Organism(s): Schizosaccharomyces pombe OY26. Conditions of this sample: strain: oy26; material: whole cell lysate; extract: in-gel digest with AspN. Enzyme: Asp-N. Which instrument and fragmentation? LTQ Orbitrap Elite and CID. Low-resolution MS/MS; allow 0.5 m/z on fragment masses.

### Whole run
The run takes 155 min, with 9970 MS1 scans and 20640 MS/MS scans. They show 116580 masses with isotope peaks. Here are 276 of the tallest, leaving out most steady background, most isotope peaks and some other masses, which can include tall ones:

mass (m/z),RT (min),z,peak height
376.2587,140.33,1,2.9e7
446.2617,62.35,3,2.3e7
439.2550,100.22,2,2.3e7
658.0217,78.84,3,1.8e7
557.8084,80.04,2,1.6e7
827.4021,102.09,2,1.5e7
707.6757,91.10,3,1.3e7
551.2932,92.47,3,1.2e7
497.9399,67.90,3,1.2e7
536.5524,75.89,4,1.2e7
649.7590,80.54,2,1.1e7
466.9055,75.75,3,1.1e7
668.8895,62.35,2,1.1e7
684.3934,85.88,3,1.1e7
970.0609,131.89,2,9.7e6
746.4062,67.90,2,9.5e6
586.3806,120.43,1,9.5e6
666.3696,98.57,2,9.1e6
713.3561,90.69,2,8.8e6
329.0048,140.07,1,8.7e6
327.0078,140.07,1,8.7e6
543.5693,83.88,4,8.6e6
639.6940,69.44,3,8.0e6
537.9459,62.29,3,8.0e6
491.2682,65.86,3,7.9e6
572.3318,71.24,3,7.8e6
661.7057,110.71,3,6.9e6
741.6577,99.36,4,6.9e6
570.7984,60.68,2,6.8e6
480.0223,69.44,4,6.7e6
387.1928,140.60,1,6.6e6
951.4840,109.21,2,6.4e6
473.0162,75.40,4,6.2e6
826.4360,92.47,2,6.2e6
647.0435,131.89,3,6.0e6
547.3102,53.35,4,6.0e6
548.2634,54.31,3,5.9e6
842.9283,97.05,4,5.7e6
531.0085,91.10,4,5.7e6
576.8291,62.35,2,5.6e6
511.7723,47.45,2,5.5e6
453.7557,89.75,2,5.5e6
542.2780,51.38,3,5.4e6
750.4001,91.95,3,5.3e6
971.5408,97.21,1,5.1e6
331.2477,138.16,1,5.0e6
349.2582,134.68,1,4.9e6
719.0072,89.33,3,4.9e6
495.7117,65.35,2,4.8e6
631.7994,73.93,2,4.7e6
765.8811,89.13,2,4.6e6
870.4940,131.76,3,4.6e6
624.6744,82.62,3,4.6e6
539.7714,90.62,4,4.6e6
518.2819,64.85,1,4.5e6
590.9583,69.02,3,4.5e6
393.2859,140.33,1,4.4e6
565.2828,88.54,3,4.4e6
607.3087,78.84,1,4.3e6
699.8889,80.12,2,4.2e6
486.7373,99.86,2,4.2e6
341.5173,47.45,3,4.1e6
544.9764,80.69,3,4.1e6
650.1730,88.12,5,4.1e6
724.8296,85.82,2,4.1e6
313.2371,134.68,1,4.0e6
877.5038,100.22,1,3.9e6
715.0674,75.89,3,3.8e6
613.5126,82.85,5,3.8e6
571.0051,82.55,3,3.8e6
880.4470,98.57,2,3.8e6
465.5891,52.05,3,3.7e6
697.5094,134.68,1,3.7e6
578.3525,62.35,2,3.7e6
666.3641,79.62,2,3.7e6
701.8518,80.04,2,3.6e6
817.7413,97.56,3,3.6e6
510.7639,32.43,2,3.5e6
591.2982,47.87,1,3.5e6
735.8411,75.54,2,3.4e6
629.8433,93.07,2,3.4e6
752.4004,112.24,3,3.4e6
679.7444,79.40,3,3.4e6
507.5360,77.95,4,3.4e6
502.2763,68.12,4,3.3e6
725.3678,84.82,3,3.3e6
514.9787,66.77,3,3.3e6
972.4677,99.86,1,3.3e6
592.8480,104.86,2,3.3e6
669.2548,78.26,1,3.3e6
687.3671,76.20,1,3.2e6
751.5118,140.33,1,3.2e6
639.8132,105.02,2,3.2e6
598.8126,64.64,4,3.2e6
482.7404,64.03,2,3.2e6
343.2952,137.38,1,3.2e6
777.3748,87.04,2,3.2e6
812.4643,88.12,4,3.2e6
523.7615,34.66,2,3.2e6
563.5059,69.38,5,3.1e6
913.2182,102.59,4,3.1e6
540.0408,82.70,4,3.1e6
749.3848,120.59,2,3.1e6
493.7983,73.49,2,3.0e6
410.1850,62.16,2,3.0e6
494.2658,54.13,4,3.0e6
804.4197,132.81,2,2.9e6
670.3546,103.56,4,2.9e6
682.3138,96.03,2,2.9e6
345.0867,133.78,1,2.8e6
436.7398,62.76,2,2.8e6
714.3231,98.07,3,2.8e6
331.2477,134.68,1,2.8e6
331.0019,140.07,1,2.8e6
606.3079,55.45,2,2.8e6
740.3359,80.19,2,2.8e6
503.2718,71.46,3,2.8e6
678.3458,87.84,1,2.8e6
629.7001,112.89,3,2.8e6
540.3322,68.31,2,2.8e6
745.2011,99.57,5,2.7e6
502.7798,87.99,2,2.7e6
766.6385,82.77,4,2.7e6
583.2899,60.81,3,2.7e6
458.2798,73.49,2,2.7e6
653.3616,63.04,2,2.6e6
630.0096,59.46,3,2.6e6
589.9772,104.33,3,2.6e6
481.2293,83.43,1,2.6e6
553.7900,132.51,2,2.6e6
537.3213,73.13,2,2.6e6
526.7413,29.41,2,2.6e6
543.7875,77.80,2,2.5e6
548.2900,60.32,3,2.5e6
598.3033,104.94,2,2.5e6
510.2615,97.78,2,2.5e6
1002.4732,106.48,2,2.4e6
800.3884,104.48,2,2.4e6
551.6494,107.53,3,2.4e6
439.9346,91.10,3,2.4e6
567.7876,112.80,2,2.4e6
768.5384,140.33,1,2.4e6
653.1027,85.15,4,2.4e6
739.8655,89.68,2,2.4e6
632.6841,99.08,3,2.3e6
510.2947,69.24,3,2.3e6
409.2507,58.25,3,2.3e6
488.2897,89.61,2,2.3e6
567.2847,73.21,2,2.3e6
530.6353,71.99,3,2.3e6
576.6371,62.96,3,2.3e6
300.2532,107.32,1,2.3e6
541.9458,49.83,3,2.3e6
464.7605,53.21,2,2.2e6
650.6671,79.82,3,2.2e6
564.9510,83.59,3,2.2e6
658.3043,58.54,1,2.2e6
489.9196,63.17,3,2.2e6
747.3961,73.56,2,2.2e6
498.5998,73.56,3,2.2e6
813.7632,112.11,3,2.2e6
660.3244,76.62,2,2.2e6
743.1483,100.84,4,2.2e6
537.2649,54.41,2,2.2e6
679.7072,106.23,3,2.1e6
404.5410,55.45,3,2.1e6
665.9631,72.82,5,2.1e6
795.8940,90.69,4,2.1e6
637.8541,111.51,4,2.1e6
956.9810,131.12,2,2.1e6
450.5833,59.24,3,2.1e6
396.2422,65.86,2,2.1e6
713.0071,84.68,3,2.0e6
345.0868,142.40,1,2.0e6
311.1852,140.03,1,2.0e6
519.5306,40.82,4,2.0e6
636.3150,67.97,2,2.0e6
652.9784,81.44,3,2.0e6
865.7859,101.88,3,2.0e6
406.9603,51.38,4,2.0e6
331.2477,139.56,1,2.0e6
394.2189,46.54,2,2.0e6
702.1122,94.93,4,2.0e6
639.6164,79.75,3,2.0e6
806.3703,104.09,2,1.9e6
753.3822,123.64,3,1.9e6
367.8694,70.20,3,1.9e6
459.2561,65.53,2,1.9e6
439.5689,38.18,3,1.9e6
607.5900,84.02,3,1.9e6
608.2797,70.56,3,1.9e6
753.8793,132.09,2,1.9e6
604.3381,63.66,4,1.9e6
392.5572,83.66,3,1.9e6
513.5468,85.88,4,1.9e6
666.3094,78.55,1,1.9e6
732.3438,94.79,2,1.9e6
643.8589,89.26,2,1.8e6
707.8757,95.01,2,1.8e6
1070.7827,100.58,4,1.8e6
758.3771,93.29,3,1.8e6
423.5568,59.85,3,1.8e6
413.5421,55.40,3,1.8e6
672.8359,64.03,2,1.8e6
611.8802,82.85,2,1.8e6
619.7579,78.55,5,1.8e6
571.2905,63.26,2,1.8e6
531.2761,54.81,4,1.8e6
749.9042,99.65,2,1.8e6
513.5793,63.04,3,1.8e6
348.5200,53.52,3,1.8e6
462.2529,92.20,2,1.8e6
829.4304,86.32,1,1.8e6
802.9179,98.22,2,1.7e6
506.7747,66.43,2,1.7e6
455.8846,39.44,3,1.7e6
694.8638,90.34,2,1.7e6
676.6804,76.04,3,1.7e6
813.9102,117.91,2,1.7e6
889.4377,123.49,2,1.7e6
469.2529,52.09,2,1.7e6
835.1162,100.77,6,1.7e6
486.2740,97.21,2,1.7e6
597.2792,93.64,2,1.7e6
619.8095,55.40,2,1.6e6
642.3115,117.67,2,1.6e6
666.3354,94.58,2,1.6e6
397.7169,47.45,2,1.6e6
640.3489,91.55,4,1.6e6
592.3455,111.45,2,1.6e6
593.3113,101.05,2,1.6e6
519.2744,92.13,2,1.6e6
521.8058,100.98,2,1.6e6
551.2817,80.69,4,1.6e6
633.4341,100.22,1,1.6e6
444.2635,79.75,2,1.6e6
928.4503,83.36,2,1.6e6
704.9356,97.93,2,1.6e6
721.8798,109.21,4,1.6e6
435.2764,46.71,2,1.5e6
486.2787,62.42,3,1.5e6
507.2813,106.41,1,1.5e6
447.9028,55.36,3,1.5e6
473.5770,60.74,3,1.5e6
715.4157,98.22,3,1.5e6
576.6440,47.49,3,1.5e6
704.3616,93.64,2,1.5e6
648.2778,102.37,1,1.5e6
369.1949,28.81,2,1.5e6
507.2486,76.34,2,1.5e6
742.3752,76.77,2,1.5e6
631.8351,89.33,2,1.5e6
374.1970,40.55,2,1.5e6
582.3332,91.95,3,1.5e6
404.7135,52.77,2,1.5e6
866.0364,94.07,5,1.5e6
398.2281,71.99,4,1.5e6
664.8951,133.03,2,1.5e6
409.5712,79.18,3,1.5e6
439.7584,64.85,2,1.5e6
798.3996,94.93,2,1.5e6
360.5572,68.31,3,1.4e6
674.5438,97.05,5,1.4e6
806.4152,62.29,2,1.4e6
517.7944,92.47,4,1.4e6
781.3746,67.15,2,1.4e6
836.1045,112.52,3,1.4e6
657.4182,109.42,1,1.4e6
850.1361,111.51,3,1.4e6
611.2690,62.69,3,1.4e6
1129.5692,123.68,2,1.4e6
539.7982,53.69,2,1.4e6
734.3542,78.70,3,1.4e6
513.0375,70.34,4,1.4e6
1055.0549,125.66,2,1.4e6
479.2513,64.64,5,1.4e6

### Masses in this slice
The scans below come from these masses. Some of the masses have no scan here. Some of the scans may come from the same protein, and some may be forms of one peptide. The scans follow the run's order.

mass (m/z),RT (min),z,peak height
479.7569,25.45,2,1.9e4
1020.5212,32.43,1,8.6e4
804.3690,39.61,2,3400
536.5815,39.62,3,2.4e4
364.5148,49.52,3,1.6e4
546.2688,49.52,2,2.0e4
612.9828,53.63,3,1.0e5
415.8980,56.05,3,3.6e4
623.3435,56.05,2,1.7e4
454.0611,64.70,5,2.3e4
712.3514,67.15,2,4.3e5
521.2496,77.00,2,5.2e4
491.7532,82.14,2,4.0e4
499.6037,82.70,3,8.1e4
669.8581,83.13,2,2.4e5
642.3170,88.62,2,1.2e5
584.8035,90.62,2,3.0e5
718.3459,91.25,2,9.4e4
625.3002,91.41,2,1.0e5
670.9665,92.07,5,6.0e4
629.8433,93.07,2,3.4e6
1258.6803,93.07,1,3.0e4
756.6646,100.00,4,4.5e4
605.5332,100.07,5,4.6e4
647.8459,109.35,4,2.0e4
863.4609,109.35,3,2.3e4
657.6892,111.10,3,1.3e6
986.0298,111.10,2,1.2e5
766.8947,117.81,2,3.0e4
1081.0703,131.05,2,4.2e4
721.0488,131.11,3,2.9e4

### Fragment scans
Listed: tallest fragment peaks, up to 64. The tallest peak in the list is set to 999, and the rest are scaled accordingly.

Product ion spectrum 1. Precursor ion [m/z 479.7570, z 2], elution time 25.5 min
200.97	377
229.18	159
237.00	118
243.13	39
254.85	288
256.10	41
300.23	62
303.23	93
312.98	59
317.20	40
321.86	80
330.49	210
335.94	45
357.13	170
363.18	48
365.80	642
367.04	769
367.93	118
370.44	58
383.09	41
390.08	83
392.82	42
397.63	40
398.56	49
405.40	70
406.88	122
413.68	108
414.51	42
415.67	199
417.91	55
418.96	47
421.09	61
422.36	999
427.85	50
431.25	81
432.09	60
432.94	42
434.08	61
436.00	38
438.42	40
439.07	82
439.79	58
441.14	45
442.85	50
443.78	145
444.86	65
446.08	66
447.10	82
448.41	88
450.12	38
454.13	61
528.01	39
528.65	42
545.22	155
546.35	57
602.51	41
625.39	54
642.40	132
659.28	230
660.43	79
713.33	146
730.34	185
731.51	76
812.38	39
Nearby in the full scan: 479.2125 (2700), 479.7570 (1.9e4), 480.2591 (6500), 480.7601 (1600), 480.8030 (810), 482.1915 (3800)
Assignment: DLANNKRQ (99%)
What each peak is: {"y7++": 422.36, "y6++": 365.80, "a2": 200.97, "y5": 659.28, "y5++": 330.49, "y6": 730.34, "b2": 229.18, "y4": 545.22, "y6-NH3": 713.33, "y5-NH3": 642.40, "b7++": 406.88, "y2": 303.23, "y3": 431.25, "y5 iso1": 660.43, "y6 iso1": 731.51, "b3": 300.23, "y4 iso1": 546.35, "b7": 812.38}

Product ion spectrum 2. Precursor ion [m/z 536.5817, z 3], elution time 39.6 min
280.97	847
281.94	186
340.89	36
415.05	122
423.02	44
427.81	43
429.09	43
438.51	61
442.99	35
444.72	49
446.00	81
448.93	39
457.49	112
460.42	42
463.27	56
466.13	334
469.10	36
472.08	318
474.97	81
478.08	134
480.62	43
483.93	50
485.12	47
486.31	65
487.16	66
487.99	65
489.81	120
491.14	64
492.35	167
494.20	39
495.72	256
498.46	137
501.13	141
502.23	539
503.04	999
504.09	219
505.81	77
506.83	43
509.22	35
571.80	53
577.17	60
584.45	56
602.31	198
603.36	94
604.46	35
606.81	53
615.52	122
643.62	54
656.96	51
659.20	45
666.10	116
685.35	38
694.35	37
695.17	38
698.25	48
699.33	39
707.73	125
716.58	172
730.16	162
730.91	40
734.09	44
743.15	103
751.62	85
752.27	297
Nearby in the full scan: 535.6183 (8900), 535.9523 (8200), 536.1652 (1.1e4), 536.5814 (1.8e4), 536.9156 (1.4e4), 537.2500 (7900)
Assignment: DFRKVEDDHSTTAS (99%)
What each peak is: {"b8++": 503.04, "y5": 466.13, "b13++": 752.27, "b12++": 716.58, "y13+++": 498.46, "b12+++": 478.08, "b10++": 615.52, "b11++": 666.10, "b7++": 446.00}

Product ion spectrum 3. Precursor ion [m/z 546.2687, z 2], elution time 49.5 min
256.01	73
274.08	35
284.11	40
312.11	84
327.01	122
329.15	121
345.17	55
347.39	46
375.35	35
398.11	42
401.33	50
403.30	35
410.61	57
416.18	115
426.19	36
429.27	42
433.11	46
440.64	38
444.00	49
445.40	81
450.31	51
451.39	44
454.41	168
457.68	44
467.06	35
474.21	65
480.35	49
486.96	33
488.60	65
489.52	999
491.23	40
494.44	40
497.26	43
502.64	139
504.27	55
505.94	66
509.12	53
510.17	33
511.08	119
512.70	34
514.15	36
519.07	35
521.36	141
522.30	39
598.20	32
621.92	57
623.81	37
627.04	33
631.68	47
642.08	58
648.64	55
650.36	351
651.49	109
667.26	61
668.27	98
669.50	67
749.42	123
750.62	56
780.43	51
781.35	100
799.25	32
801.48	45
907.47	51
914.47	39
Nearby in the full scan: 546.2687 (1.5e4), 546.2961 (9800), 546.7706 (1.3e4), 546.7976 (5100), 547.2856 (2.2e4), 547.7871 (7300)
Assignment: DPVITHHIC(+57.02) (90%)
What each peak is: {"b3": 312.11, "y5": 667.26, "y6": 780.43, "y3": 429.27, "y2-H2O": 274.08}

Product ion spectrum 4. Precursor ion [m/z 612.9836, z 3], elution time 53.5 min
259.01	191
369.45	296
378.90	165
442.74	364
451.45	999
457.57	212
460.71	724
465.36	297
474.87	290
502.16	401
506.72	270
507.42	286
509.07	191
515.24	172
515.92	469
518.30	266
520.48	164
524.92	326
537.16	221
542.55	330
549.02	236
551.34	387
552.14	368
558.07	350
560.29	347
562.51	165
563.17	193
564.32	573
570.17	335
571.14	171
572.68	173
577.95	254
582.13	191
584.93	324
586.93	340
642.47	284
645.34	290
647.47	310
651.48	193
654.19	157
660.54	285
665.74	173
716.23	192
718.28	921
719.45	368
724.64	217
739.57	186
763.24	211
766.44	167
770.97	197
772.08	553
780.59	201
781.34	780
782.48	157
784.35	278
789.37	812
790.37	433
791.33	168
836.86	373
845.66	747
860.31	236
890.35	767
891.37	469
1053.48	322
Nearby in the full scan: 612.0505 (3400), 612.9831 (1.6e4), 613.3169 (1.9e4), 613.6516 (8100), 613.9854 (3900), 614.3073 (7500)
Assignment: EKREQLYTAAEKIEE (50%); EKREQIYTAAEKIEE (50%)
I/L variants: identical fragment masses.
What each peak is (first sequence): {"y6": 718.28, "y7": 789.37, "y8": 890.35, "b14++": 845.66, "y8 iso1": 891.37, "y6 iso1": 719.45, "b9++": 560.29, "y14+++": 570.17, "b8++": 524.92, "y9": 1053.48, "y5 or y11++": 647.47, "b7-H2O++": 465.36, "b11++": 660.54, "b6": 784.35, "y4": 518.30, "b12++": 724.64, "b11-H2O++": 651.48, "y2-H2O": 259.01, "b6-H2O": 766.44, "b5-NH3": 654.19}

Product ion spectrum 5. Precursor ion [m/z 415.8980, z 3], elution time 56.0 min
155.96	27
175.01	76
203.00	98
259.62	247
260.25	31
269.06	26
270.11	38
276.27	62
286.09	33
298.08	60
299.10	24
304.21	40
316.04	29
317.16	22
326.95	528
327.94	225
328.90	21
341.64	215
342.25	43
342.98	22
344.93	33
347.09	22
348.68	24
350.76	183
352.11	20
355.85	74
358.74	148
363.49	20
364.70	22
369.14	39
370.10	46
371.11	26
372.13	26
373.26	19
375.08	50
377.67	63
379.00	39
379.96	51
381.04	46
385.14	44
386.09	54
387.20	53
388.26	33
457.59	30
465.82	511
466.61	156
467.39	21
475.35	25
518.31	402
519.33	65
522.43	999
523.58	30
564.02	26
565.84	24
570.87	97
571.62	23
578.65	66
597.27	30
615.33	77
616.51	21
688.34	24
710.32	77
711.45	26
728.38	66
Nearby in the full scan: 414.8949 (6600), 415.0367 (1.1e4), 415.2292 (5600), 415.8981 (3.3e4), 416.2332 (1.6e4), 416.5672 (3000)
Assignment: DSINKGILERT (99%)
What each peak is: {"y9++": 522.43, "y8++": 465.82, "y4": 518.31, "y4++": 259.62, "b2": 203.00, "b6": 615.33, "b7": 728.38, "y4 iso1": 519.33, "y2": 276.27, "y10++": 565.84, "y6": 688.34, "b6 iso1": 616.51}

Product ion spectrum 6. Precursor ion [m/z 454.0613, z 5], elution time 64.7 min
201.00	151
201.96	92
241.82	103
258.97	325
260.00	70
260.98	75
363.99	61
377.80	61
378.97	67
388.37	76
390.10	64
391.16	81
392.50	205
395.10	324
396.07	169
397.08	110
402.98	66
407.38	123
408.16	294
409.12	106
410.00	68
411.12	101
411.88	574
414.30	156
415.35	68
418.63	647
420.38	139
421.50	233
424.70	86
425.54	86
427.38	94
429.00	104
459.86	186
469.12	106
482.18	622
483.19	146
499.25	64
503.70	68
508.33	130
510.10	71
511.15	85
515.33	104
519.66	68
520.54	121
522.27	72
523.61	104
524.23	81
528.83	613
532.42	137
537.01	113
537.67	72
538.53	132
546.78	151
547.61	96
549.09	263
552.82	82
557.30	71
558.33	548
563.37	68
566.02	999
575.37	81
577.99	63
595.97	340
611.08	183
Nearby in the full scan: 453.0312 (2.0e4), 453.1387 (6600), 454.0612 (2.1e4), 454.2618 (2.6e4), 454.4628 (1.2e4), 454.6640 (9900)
Assignment: DRFTIREKKVRELLSGRY (90%)
What each peak is: {"y4": 482.18, "b13+++": 558.33, "b14+++": 595.97, "y3": 395.10, "b7++": 459.86, "y10++": 611.08, "y9++": 546.78, "y4 iso1": 483.19, "a3": 391.16}

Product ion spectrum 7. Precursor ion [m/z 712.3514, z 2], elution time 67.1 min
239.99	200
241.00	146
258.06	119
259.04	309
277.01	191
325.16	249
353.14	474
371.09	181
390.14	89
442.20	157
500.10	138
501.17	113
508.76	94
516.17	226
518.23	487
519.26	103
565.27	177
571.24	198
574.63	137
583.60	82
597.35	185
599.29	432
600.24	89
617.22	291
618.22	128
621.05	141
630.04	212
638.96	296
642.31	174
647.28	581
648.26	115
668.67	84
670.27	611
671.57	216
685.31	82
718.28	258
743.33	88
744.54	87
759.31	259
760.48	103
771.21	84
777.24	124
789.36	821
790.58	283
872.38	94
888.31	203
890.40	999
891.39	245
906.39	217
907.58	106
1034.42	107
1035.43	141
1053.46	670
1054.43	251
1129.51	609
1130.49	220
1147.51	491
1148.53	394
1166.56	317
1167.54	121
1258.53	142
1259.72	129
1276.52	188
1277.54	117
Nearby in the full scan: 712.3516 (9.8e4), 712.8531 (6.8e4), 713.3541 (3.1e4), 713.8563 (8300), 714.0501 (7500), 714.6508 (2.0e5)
Assignment: EQLYTAAEKIEE (50%); EQIYTAAEKIEE (50%)
I/L variants: identical fragment masses.
What each peak is (first sequence): {"y8": 890.40, "y7": 789.36, "y9": 1053.46, "b10-H2O": 1129.51, "y5": 647.28, "b10": 1147.51, "y4": 518.23, "b3-H2O": 353.14, "b10 iso1": 1148.53, "y10": 1166.56, "y2-H2O": 259.04, "b11++ or y11-H2O++": 638.96, "b5-H2O": 617.22, "b7-H2O": 759.31, "y6": 718.28, "y9 iso1": 1054.43, "y8 iso1": 891.39, "b4-H2O": 516.17, "b8": 906.39, "b8-H2O": 888.31, "b2-H2O": 239.99, "y2": 277.01, "b11": 1276.52, "b3": 371.09, "b11-H2O": 1258.53, "y9-H2O": 1035.43, "b11-H2O iso1": 1259.72, "b7": 777.24, "y10 iso1": 1167.54, "b2": 258.06, "y5 iso1": 648.26, "b9": 1034.42, "b8 iso1": 907.58, "b7-H2O iso1": 760.48, "y4 iso1": 519.26, "y8-H2O": 872.38, "y3": 390.14}

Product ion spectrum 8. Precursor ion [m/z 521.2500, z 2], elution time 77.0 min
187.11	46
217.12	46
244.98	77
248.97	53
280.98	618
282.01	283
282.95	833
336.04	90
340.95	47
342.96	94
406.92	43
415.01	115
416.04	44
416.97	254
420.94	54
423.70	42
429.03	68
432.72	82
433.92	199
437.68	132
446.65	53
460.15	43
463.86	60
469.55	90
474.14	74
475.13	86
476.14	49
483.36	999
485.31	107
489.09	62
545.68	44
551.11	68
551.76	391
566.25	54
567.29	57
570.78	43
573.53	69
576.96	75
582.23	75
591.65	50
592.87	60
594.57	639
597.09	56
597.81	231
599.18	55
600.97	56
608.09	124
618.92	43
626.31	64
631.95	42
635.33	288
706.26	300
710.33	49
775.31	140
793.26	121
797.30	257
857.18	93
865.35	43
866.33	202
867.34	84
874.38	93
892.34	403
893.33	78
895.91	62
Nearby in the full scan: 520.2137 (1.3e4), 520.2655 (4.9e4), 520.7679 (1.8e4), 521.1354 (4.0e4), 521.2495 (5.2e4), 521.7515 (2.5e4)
Assignment: DESKFVSVM (99%)
What each peak is: {"b8": 892.34, "b6": 706.26, "y7": 797.30, "b7-H2O": 775.31, "b7": 793.26, "b8-H2O": 874.38, "y3": 336.04, "b8 iso1": 893.33, "b2": 244.98, "y5": 582.23, "y2": 248.97, "y6": 710.33, "a2": 217.12, "b4": 460.15}

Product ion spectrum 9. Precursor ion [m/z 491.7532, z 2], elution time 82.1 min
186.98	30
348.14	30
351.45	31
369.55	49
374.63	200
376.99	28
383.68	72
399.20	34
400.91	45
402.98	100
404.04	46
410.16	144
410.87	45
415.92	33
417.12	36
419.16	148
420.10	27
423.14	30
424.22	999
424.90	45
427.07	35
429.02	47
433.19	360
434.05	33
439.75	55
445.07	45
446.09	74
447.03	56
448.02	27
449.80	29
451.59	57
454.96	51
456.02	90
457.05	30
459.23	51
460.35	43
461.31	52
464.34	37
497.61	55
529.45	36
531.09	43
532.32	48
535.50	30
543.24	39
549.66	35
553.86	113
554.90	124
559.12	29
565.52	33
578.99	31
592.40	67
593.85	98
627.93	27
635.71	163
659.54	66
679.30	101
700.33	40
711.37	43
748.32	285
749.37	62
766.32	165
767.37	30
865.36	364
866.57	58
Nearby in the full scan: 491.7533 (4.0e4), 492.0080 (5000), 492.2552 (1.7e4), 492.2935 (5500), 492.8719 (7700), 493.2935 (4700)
Assignment: DRPYFSVV (99%)
What each peak is: {"b7-H2O++": 424.22, "b7": 865.36, "b7++": 433.19, "b6-H2O": 748.32, "b6": 766.32, "b5": 679.30, "b4": 532.32, "y6": 711.37, "b6 iso1": 767.37}

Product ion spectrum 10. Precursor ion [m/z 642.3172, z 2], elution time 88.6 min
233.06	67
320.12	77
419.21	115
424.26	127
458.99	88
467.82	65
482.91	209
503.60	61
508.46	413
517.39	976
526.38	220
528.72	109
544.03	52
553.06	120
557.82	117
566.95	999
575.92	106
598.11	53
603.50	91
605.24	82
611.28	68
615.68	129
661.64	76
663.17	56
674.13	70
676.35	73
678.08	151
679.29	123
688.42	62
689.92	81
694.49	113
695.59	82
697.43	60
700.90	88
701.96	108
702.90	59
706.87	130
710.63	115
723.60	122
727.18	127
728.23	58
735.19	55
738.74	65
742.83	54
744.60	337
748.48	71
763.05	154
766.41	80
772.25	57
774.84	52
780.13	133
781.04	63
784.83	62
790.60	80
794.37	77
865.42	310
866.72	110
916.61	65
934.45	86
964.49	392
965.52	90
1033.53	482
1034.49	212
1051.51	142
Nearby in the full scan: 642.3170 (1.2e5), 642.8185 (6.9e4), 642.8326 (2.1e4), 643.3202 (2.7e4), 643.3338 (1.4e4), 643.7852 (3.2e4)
Assignment: DRPYFSVVSVD (99%)
What each peak is: {"b9-H2O": 1033.53, "b8": 964.49, "b7": 865.42, "b9++": 526.38, "b8++": 482.91, "b9": 1051.51, "y4": 419.21, "b10++ or y10-H2O++": 575.92, "b8 iso1": 965.52, "y6": 605.24, "b6": 766.41, "y3": 320.12, "b6-H2O": 748.48, "y2": 233.06}

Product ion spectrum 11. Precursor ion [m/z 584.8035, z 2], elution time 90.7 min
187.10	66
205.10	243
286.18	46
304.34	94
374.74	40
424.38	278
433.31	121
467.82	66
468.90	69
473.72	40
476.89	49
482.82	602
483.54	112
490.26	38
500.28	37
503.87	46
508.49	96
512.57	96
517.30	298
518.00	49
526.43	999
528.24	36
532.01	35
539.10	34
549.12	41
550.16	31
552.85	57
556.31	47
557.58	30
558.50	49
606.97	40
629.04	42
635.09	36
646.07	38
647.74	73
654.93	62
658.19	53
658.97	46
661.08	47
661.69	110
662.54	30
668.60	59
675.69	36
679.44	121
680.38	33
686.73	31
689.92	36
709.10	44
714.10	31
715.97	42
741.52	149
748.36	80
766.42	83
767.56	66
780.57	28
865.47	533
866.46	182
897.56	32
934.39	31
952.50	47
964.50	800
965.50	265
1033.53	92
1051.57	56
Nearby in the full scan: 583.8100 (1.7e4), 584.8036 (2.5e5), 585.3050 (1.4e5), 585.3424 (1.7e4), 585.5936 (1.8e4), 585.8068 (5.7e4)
Relative to scan 10, this peptide measures about 115.03 Da lighter. Recurring here: scan 10's b6, b7, b8, b8++, b9 and b9++. Moved by the same mass: that scan's y3 to 205.10 (y2 here), y4 to 304.34 (y3 here), y6 to 490.26 (y5 here).
Assignment: DRPYFSVVSV (99%)
What each peak is: {"b9++": 526.43, "b8": 964.50, "b8++": 482.82, "b7": 865.47, "b8 iso1": 965.50, "y2": 205.10, "b7 iso1": 866.46, "b5": 679.44, "b7++": 433.31, "y3": 304.34, "b9-H2O": 1033.53, "b6": 766.42, "b6-H2O": 748.36, "y2-H2O": 187.10, "b9": 1051.57, "y3-H2O": 286.18, "y5": 490.26, "b5 iso1": 680.38, "y8": 897.56}

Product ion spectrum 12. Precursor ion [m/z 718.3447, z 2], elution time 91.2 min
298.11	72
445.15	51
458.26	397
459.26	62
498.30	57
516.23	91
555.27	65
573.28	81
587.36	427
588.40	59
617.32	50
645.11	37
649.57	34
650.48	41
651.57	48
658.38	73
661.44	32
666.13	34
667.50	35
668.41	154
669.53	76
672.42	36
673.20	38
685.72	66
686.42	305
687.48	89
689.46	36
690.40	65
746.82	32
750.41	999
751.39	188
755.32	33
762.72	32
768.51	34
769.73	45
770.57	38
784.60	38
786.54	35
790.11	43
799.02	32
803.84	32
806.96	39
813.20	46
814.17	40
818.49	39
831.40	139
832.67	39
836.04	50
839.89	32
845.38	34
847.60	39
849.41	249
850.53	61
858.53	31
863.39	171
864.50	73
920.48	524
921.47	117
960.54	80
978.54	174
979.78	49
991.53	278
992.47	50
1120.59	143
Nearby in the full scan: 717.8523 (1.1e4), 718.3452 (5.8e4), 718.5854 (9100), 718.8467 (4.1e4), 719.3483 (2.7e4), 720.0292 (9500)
Assignment: DSIEAGIYEPWR (99%)
What each peak is: {"y5": 750.41, "y7": 920.48, "y4": 587.36, "y3": 458.26, "b7": 686.42, "y8": 991.53, "b8": 849.41, "y5 iso1": 751.39, "b9": 978.54, "y6": 863.39, "b7-H2O": 668.41, "y9": 1120.59, "b8-H2O": 831.40, "y7 iso1": 921.47, "b5": 516.23, "b7 iso1": 687.48, "b6": 573.28, "b9-H2O": 960.54, "b7-H2O iso1": 669.53, "y6 iso1": 864.50, "a7": 658.38, "b3-H2O": 298.11, "b6-H2O": 555.27, "y3 iso1": 459.26, "b8 iso1": 850.53, "y4 iso1": 588.40, "b5-H2O": 498.30, "b4": 445.15, "y10++": 617.32, "y8 iso1": 992.47, "y6-H2O": 845.38}

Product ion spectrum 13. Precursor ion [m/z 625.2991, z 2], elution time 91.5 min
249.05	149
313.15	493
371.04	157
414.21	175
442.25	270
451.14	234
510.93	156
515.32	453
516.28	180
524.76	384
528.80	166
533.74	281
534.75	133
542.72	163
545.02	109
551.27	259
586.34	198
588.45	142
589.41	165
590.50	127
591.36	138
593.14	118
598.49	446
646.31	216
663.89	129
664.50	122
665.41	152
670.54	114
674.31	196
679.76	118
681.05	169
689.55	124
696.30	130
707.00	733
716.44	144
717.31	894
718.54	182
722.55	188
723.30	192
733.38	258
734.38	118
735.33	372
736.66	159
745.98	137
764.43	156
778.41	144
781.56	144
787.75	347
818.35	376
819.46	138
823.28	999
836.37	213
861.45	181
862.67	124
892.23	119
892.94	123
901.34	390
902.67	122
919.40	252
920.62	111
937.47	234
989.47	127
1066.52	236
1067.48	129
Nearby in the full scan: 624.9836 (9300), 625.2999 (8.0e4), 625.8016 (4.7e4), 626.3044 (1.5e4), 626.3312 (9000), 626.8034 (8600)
Assignment: EMQKFATTFF (99%)
What each peak is: {"b6-H2O": 717.31, "y2": 313.15, "y4": 515.32, "b7-H2O": 818.35, "b6": 735.33, "y6": 733.38, "b8-H2O": 919.40, "b9-H2O": 1066.52, "b8": 937.47, "b5-H2O": 646.31, "b7": 836.37, "y5": 586.34, "y7": 861.45, "y4 iso1": 516.28, "y3": 414.21, "b7-H2O iso1": 819.46, "y8": 989.47, "y6 iso1": 734.38}

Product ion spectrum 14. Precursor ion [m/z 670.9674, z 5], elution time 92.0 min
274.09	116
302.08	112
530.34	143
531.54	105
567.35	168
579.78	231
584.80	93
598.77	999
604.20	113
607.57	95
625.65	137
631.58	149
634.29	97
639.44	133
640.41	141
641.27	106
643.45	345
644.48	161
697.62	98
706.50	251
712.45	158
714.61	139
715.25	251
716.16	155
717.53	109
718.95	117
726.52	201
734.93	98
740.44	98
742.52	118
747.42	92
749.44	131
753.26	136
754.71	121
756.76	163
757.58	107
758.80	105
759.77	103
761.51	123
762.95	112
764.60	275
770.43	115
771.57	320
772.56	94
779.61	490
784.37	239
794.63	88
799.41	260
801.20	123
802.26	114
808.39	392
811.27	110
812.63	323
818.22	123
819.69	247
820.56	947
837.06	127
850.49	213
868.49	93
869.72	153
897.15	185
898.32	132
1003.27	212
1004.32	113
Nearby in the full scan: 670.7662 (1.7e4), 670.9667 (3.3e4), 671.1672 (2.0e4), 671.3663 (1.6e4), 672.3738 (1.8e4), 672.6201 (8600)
Assignment: DWVKSKVSASQEPDGPPISKEEAIKLLERL picked at isotope +1 (90%)
What each peak is: {"y16+++": 598.77, "b14++": 779.61, "b15++": 808.39, "y5": 643.45, "y6": 771.57, "y18++": 1003.27, "y16++": 897.15, "y5 iso1": 644.48, "y4": 530.34, "a2": 274.09, "b2": 302.08, "y6 iso1": 772.56, "y15++": 868.49}

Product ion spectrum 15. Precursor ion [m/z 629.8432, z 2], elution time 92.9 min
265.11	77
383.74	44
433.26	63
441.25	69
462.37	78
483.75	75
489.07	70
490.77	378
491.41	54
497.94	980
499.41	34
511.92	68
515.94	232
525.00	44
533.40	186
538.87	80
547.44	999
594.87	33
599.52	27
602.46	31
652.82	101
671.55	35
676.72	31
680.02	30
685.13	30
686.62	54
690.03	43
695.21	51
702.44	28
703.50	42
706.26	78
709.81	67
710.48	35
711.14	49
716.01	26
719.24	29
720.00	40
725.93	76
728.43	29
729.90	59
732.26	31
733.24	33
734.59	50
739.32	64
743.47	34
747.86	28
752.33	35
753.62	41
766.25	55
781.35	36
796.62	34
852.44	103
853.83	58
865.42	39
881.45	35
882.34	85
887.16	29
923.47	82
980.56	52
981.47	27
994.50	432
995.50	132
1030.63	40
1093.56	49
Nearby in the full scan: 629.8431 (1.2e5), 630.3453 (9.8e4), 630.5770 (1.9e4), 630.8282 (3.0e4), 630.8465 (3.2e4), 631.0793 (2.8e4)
Assignment: DIPREQIAAVF (99%)
What each peak is: {"b10++": 547.44, "b9++": 497.94, "b9": 994.50, "y9++": 515.94, "b9 iso1": 995.50, "b7": 852.44, "b8": 923.47, "y2": 265.11, "b6": 739.32, "b10": 1093.56, "y9": 1030.63}

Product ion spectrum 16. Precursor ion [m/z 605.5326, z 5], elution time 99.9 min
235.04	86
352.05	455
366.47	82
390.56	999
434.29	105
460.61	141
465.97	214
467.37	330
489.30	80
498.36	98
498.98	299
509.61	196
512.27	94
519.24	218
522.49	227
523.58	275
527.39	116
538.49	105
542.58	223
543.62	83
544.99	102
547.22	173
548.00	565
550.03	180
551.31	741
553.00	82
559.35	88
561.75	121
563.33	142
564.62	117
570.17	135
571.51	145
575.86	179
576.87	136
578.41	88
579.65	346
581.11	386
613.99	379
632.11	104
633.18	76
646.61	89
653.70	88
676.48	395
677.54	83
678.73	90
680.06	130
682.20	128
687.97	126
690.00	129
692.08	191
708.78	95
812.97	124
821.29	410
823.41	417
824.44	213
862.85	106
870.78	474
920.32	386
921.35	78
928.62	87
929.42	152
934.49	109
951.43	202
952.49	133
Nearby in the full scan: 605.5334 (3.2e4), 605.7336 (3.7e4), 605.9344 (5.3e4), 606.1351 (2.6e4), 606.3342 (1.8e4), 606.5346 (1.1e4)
Assignment: DVREVARRADILVFVVPHQFIERVC(+57.02) (99%)
What each peak is: {"b14+++": 548.00, "b15++": 870.78, "y6": 823.41, "b14++ or b21+++": 821.29, "y5": 676.48, "b16++": 920.32, "b16+++": 613.99, "y6 iso1": 824.44, "y7": 951.43, "y4": 563.33, "y7 iso1": 952.49, "b9++": 527.39, "y7-NH3": 934.49, "y3": 434.29, "y15++": 928.62, "y5 iso1": 677.54}

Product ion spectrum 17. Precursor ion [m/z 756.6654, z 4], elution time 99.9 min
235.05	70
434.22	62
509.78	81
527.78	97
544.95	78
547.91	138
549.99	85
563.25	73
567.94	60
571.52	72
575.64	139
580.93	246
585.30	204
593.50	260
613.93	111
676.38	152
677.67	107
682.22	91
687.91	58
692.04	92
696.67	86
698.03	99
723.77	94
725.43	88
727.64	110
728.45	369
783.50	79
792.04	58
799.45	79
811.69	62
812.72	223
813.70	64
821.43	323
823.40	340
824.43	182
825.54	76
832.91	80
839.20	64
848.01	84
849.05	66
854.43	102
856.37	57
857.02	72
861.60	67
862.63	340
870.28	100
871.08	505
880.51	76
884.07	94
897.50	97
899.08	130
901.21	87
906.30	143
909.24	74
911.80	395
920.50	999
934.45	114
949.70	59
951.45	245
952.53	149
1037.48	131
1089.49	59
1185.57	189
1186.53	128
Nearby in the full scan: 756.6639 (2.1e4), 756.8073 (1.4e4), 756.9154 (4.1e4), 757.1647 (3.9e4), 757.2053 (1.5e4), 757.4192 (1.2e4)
Same neutral mass as scan 16, at another charge and at about the same time. The peaks in common include scan 16's b14+++, b16++, y3, y4, y5, y6 and y7.
Assignment: DVREVARRADILVFVVPHQFIERVC(+57.02) (99%)
What each peak is: {"b16++": 920.50, "y6": 823.40, "b14++ or b21+++": 821.43, "y9++": 593.50, "b15+++": 580.93, "y7": 951.45, "y9": 1185.57, "y6 iso1": 824.43, "y5": 676.38, "y7 iso1": 952.53, "b14+++": 547.91, "b18++": 1037.48, "y9 iso1": 1186.53, "y7-NH3": 934.45, "b12++": 698.03, "y8++": 544.95, "y4": 563.25, "b15-H2O++": 861.60, "y3": 434.22}

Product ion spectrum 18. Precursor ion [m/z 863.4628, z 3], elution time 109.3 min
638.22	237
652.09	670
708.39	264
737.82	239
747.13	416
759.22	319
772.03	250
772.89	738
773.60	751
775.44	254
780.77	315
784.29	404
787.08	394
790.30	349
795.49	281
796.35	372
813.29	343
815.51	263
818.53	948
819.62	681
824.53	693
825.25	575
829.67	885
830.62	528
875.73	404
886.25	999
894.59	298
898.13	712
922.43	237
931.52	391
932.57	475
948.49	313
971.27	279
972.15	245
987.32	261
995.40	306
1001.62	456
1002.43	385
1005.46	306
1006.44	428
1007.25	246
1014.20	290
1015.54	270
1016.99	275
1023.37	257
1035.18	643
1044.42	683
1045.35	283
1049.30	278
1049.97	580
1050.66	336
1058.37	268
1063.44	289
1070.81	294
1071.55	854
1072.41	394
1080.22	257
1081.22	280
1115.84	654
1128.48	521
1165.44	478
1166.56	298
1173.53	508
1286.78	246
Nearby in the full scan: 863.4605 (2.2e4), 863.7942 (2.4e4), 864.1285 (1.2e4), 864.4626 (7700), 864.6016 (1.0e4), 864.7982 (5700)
Assignment: DAQLEKVYAFHLEILKELNESV (90%)
What each peak is: {"b14++": 829.67, "b13++": 772.89, "y9": 1044.42, "y10": 1173.53, "b10": 1165.44, "b7": 784.29, "y8": 931.52, "b10 iso1": 1166.56, "y9 iso1": 1045.35, "b20+++ or y20-H2O+++": 795.49, "y18++": 1081.22, "y17++": 1016.99, "b12++": 708.39}

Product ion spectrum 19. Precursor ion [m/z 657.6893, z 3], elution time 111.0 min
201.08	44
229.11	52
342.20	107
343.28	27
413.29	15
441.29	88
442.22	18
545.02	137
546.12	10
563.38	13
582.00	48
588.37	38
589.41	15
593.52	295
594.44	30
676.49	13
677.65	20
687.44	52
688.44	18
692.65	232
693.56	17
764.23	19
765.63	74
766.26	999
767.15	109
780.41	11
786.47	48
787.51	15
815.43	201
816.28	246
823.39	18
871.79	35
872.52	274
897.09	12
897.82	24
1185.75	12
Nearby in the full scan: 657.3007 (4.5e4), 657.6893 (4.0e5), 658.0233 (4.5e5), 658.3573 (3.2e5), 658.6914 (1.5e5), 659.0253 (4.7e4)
Against scan 17, the neutral mass is about 1052.59 Da lighter. Shared peaks include that scan's y6, y8++ and y9++.
Assignment: DILVFVVPHQFIERVC(+57.02) (99%)
What each peak is: {"y12++": 766.26, "y9++": 593.52, "y11++": 692.65, "y13++": 815.43, "y8++": 545.02, "b3": 342.20, "b4": 441.29, "b2": 229.11, "b6": 687.44, "b7": 786.47, "y14+++": 582.00, "a2": 201.08, "b5": 588.37, "y14++": 871.79, "y6": 823.39, "b4 iso1": 442.22, "b6 iso1": 688.44, "b5 iso1": 589.41, "b7 iso1": 787.51}

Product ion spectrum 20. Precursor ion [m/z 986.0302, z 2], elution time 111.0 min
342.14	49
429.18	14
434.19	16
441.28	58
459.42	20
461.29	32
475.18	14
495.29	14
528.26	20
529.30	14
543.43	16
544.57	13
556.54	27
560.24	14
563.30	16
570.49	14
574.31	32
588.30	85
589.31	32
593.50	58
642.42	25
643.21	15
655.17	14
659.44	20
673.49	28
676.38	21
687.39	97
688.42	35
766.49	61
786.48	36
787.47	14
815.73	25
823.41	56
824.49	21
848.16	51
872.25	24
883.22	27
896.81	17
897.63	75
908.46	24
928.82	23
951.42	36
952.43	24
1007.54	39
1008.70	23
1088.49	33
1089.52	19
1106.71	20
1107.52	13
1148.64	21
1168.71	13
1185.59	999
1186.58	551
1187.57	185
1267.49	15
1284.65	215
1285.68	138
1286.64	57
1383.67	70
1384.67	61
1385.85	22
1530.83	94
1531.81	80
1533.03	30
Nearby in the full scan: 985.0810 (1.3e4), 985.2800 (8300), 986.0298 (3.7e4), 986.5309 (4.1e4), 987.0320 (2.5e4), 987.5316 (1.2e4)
Same neutral mass as scan 19, at another charge and at about the same time. The peaks in common include scan 19's b3, b4, b5, b6, b7, y6 and y9++.
Assignment: DILVFVVPHQFIERVC(+57.02) (99%)
What each peak is: {"y9": 1185.59, "y9 iso1": 1186.58, "y10": 1284.65, "y10 iso1": 1285.68, "b6": 687.39, "y12": 1530.83, "b5": 588.30, "y12 iso1": 1531.81, "y11": 1383.67, "y11 iso1": 1384.67, "b4": 441.28, "y9++": 593.50, "y6": 823.41, "b3": 342.14, "y7": 951.42, "b7": 786.48, "b6 iso1": 688.42, "y8": 1088.49, "b5 iso1": 589.31, "y7 iso1": 952.43, "y6 iso1": 824.49, "b10": 1148.64, "y5": 676.38, "y8 iso1": 1089.52, "y4": 563.30, "y3": 434.19, "b7 iso1": 787.47}

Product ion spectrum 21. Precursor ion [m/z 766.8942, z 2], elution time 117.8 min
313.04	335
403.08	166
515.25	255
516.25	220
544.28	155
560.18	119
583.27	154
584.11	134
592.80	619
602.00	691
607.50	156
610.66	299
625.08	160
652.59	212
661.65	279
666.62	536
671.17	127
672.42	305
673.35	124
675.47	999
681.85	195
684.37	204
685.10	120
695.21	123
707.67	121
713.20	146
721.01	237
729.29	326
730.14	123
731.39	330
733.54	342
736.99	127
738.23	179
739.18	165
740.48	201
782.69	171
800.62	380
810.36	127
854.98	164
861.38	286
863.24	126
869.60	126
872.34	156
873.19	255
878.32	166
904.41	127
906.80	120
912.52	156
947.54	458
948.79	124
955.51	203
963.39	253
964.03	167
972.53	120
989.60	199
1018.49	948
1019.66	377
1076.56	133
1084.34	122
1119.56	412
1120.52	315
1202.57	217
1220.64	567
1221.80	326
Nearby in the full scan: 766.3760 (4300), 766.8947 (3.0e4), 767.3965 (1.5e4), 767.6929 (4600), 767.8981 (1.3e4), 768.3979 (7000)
Relative to scan 13, this peptide measures about 283.19 Da heavier. Shared peaks include that scan's y2, y4, y6, y7 and y8. Shifted by that mass: that scan's b6 to 1018.49 (b9 here), b7 to 1119.56 (b10 here), b8 to 1220.64 (b11 here).
Assignment: GLLEMQKFATTFF (99%)
What each peak is: {"b9": 1018.49, "b11": 1220.64, "b8": 947.54, "b10": 1119.56, "b9 iso1": 1019.66, "y6": 733.54, "y2": 313.04, "b11 iso1": 1221.80, "y9": 1120.52, "b6": 672.42, "y7": 861.38, "y4": 515.25, "b11-H2O": 1202.57, "y8": 989.60, "y11++": 681.85, "b5": 544.28, "b6 iso1": 673.35, "y8-NH3": 972.53}

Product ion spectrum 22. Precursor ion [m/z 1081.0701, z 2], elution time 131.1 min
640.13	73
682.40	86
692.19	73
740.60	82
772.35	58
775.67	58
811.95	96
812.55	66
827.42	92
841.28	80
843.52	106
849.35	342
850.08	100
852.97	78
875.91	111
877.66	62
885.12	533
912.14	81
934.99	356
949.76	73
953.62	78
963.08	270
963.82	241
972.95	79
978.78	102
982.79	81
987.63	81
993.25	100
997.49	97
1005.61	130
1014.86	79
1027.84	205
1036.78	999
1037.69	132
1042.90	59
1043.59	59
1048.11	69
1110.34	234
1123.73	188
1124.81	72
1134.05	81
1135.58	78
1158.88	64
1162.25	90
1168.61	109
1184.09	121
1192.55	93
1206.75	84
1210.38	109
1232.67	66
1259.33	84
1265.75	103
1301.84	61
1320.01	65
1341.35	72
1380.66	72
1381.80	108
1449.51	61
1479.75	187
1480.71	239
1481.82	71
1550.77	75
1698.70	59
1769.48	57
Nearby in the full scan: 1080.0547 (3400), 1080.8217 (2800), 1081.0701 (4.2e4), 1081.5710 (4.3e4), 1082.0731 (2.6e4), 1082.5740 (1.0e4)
Assignment: DDVAGVALGGALKNVVAM(+15.99)AVGFA (90%)
What each peak is: {"b22++": 1036.78, "b19++": 885.12, "b20++": 934.99, "b18++": 849.35, "b21++": 963.08, "b16": 1479.75, "a10": 827.42, "y7": 682.40, "b16++": 740.60, "b17": 1550.77, "b15": 1380.66}

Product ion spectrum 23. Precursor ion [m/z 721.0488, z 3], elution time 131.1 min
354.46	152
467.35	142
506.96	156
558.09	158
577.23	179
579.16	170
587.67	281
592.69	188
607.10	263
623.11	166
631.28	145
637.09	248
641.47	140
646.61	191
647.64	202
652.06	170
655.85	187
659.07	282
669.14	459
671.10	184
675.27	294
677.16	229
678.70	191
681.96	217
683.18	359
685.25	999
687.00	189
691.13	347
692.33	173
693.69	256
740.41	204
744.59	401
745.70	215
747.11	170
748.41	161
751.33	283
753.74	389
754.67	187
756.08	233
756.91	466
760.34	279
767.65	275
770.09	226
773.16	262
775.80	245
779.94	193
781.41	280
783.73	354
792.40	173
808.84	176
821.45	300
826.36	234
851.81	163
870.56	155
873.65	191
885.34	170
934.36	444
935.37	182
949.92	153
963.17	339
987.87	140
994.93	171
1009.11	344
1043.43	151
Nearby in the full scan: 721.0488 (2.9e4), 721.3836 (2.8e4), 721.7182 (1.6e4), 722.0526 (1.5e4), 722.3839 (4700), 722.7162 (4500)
Assignment: DDVAGVALGGALKNVVAM(+15.99)AVGFA (90%)
What each peak is: {"b20++": 934.36, "b15++": 691.13, "b21++": 963.17, "y8": 781.41, "b16++": 740.41, "b14++": 641.47}

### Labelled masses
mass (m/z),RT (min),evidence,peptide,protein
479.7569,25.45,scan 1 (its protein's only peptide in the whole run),DLANNKRQ,lsm2 (rests on one peptide)
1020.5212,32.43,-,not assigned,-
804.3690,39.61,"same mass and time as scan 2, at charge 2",DFRKVEDDHSTTAS,vtc2
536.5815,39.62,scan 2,DFRKVEDDHSTTAS,vtc2
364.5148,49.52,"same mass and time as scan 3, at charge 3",DPVITHHIC(+57.02),ppp1
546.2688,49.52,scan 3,DPVITHHIC(+57.02),ppp1
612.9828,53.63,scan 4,EKREQLYTAAEKIEE (I or L uncertain),rpl1901 (or a close relative)
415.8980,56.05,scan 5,DSINKGILERT,ppp1
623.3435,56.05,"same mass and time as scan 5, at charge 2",DSINKGILERT,ppp1
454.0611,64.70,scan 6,DRFTIREKKVRELLSGRY,vtc2
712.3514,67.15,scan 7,EQLYTAAEKIEE (I or L uncertain),rpl1901 (or a close relative)
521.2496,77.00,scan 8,DESKFVSVM,vtc2
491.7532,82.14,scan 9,DRPYFSVV,gpd1
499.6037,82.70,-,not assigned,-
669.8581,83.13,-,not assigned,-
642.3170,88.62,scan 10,DRPYFSVVSVD,gpd1
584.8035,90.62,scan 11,DRPYFSVVSV,gpd1
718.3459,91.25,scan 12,DSIEAGIYEPWR,vtc2
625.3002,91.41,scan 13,EMQKFATTFF,gpd1
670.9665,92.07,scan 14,DWVKSKVSASQEPDGPPISKEEAIKLLERL picked at isotope +1,vtc2
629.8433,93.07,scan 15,DIPREQIAAVF,gpd1
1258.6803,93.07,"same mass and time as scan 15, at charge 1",DIPREQIAAVF,gpd1
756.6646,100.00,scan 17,DVREVARRADILVFVVPHQFIERVC(+57.02),gpd1
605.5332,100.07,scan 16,DVREVARRADILVFVVPHQFIERVC(+57.02),gpd1
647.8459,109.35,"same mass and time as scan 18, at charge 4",DAQLEKVYAFHLEILKELNESV,vtc2
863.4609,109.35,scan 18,DAQLEKVYAFHLEILKELNESV,vtc2
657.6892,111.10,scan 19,DILVFVVPHQFIERVC(+57.02),gpd1
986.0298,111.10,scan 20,DILVFVVPHQFIERVC(+57.02),gpd1
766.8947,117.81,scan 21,GLLEMQKFATTFF,gpd1
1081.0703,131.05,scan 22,DDVAGVALGGALKNVVAM(+15.99)AVGFA,gpd1
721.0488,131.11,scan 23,DDVAGVALGGALKNVVAM(+15.99)AVGFA,gpd1

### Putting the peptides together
- Scans 2, 6, 8, 12, 14 and 18: 6 peptides of Vacuolar transporter chaperone complex subunit 2 (vtc2, O13718). These scans cover residues 5-16, 42-102 and 307-338 of its 734 residues.
- Scans 3 and 5: 2 peptides of Pescadillo homolog (ppp1, O60164). These scans cover residues 396-404 and 426-436 of its 607 residues.
- Scans 4 and 7: 2 peptides of Large ribosomal subunit protein eL19A (rpl1901, P05734). These scans cover residues 179-193 of its 193 residues. Each could also come from a close relative.
- Scans 9, 10, 11, 13, 15, 16, 17, 19, 20, 21, 22 and 23: 9 peptides of Glycerol-3-phosphate dehydrogenase [NAD(+)] 1 (gpd1, P21696). These scans cover residues 102-126, 199-242 and 259-271 of its 385 residues.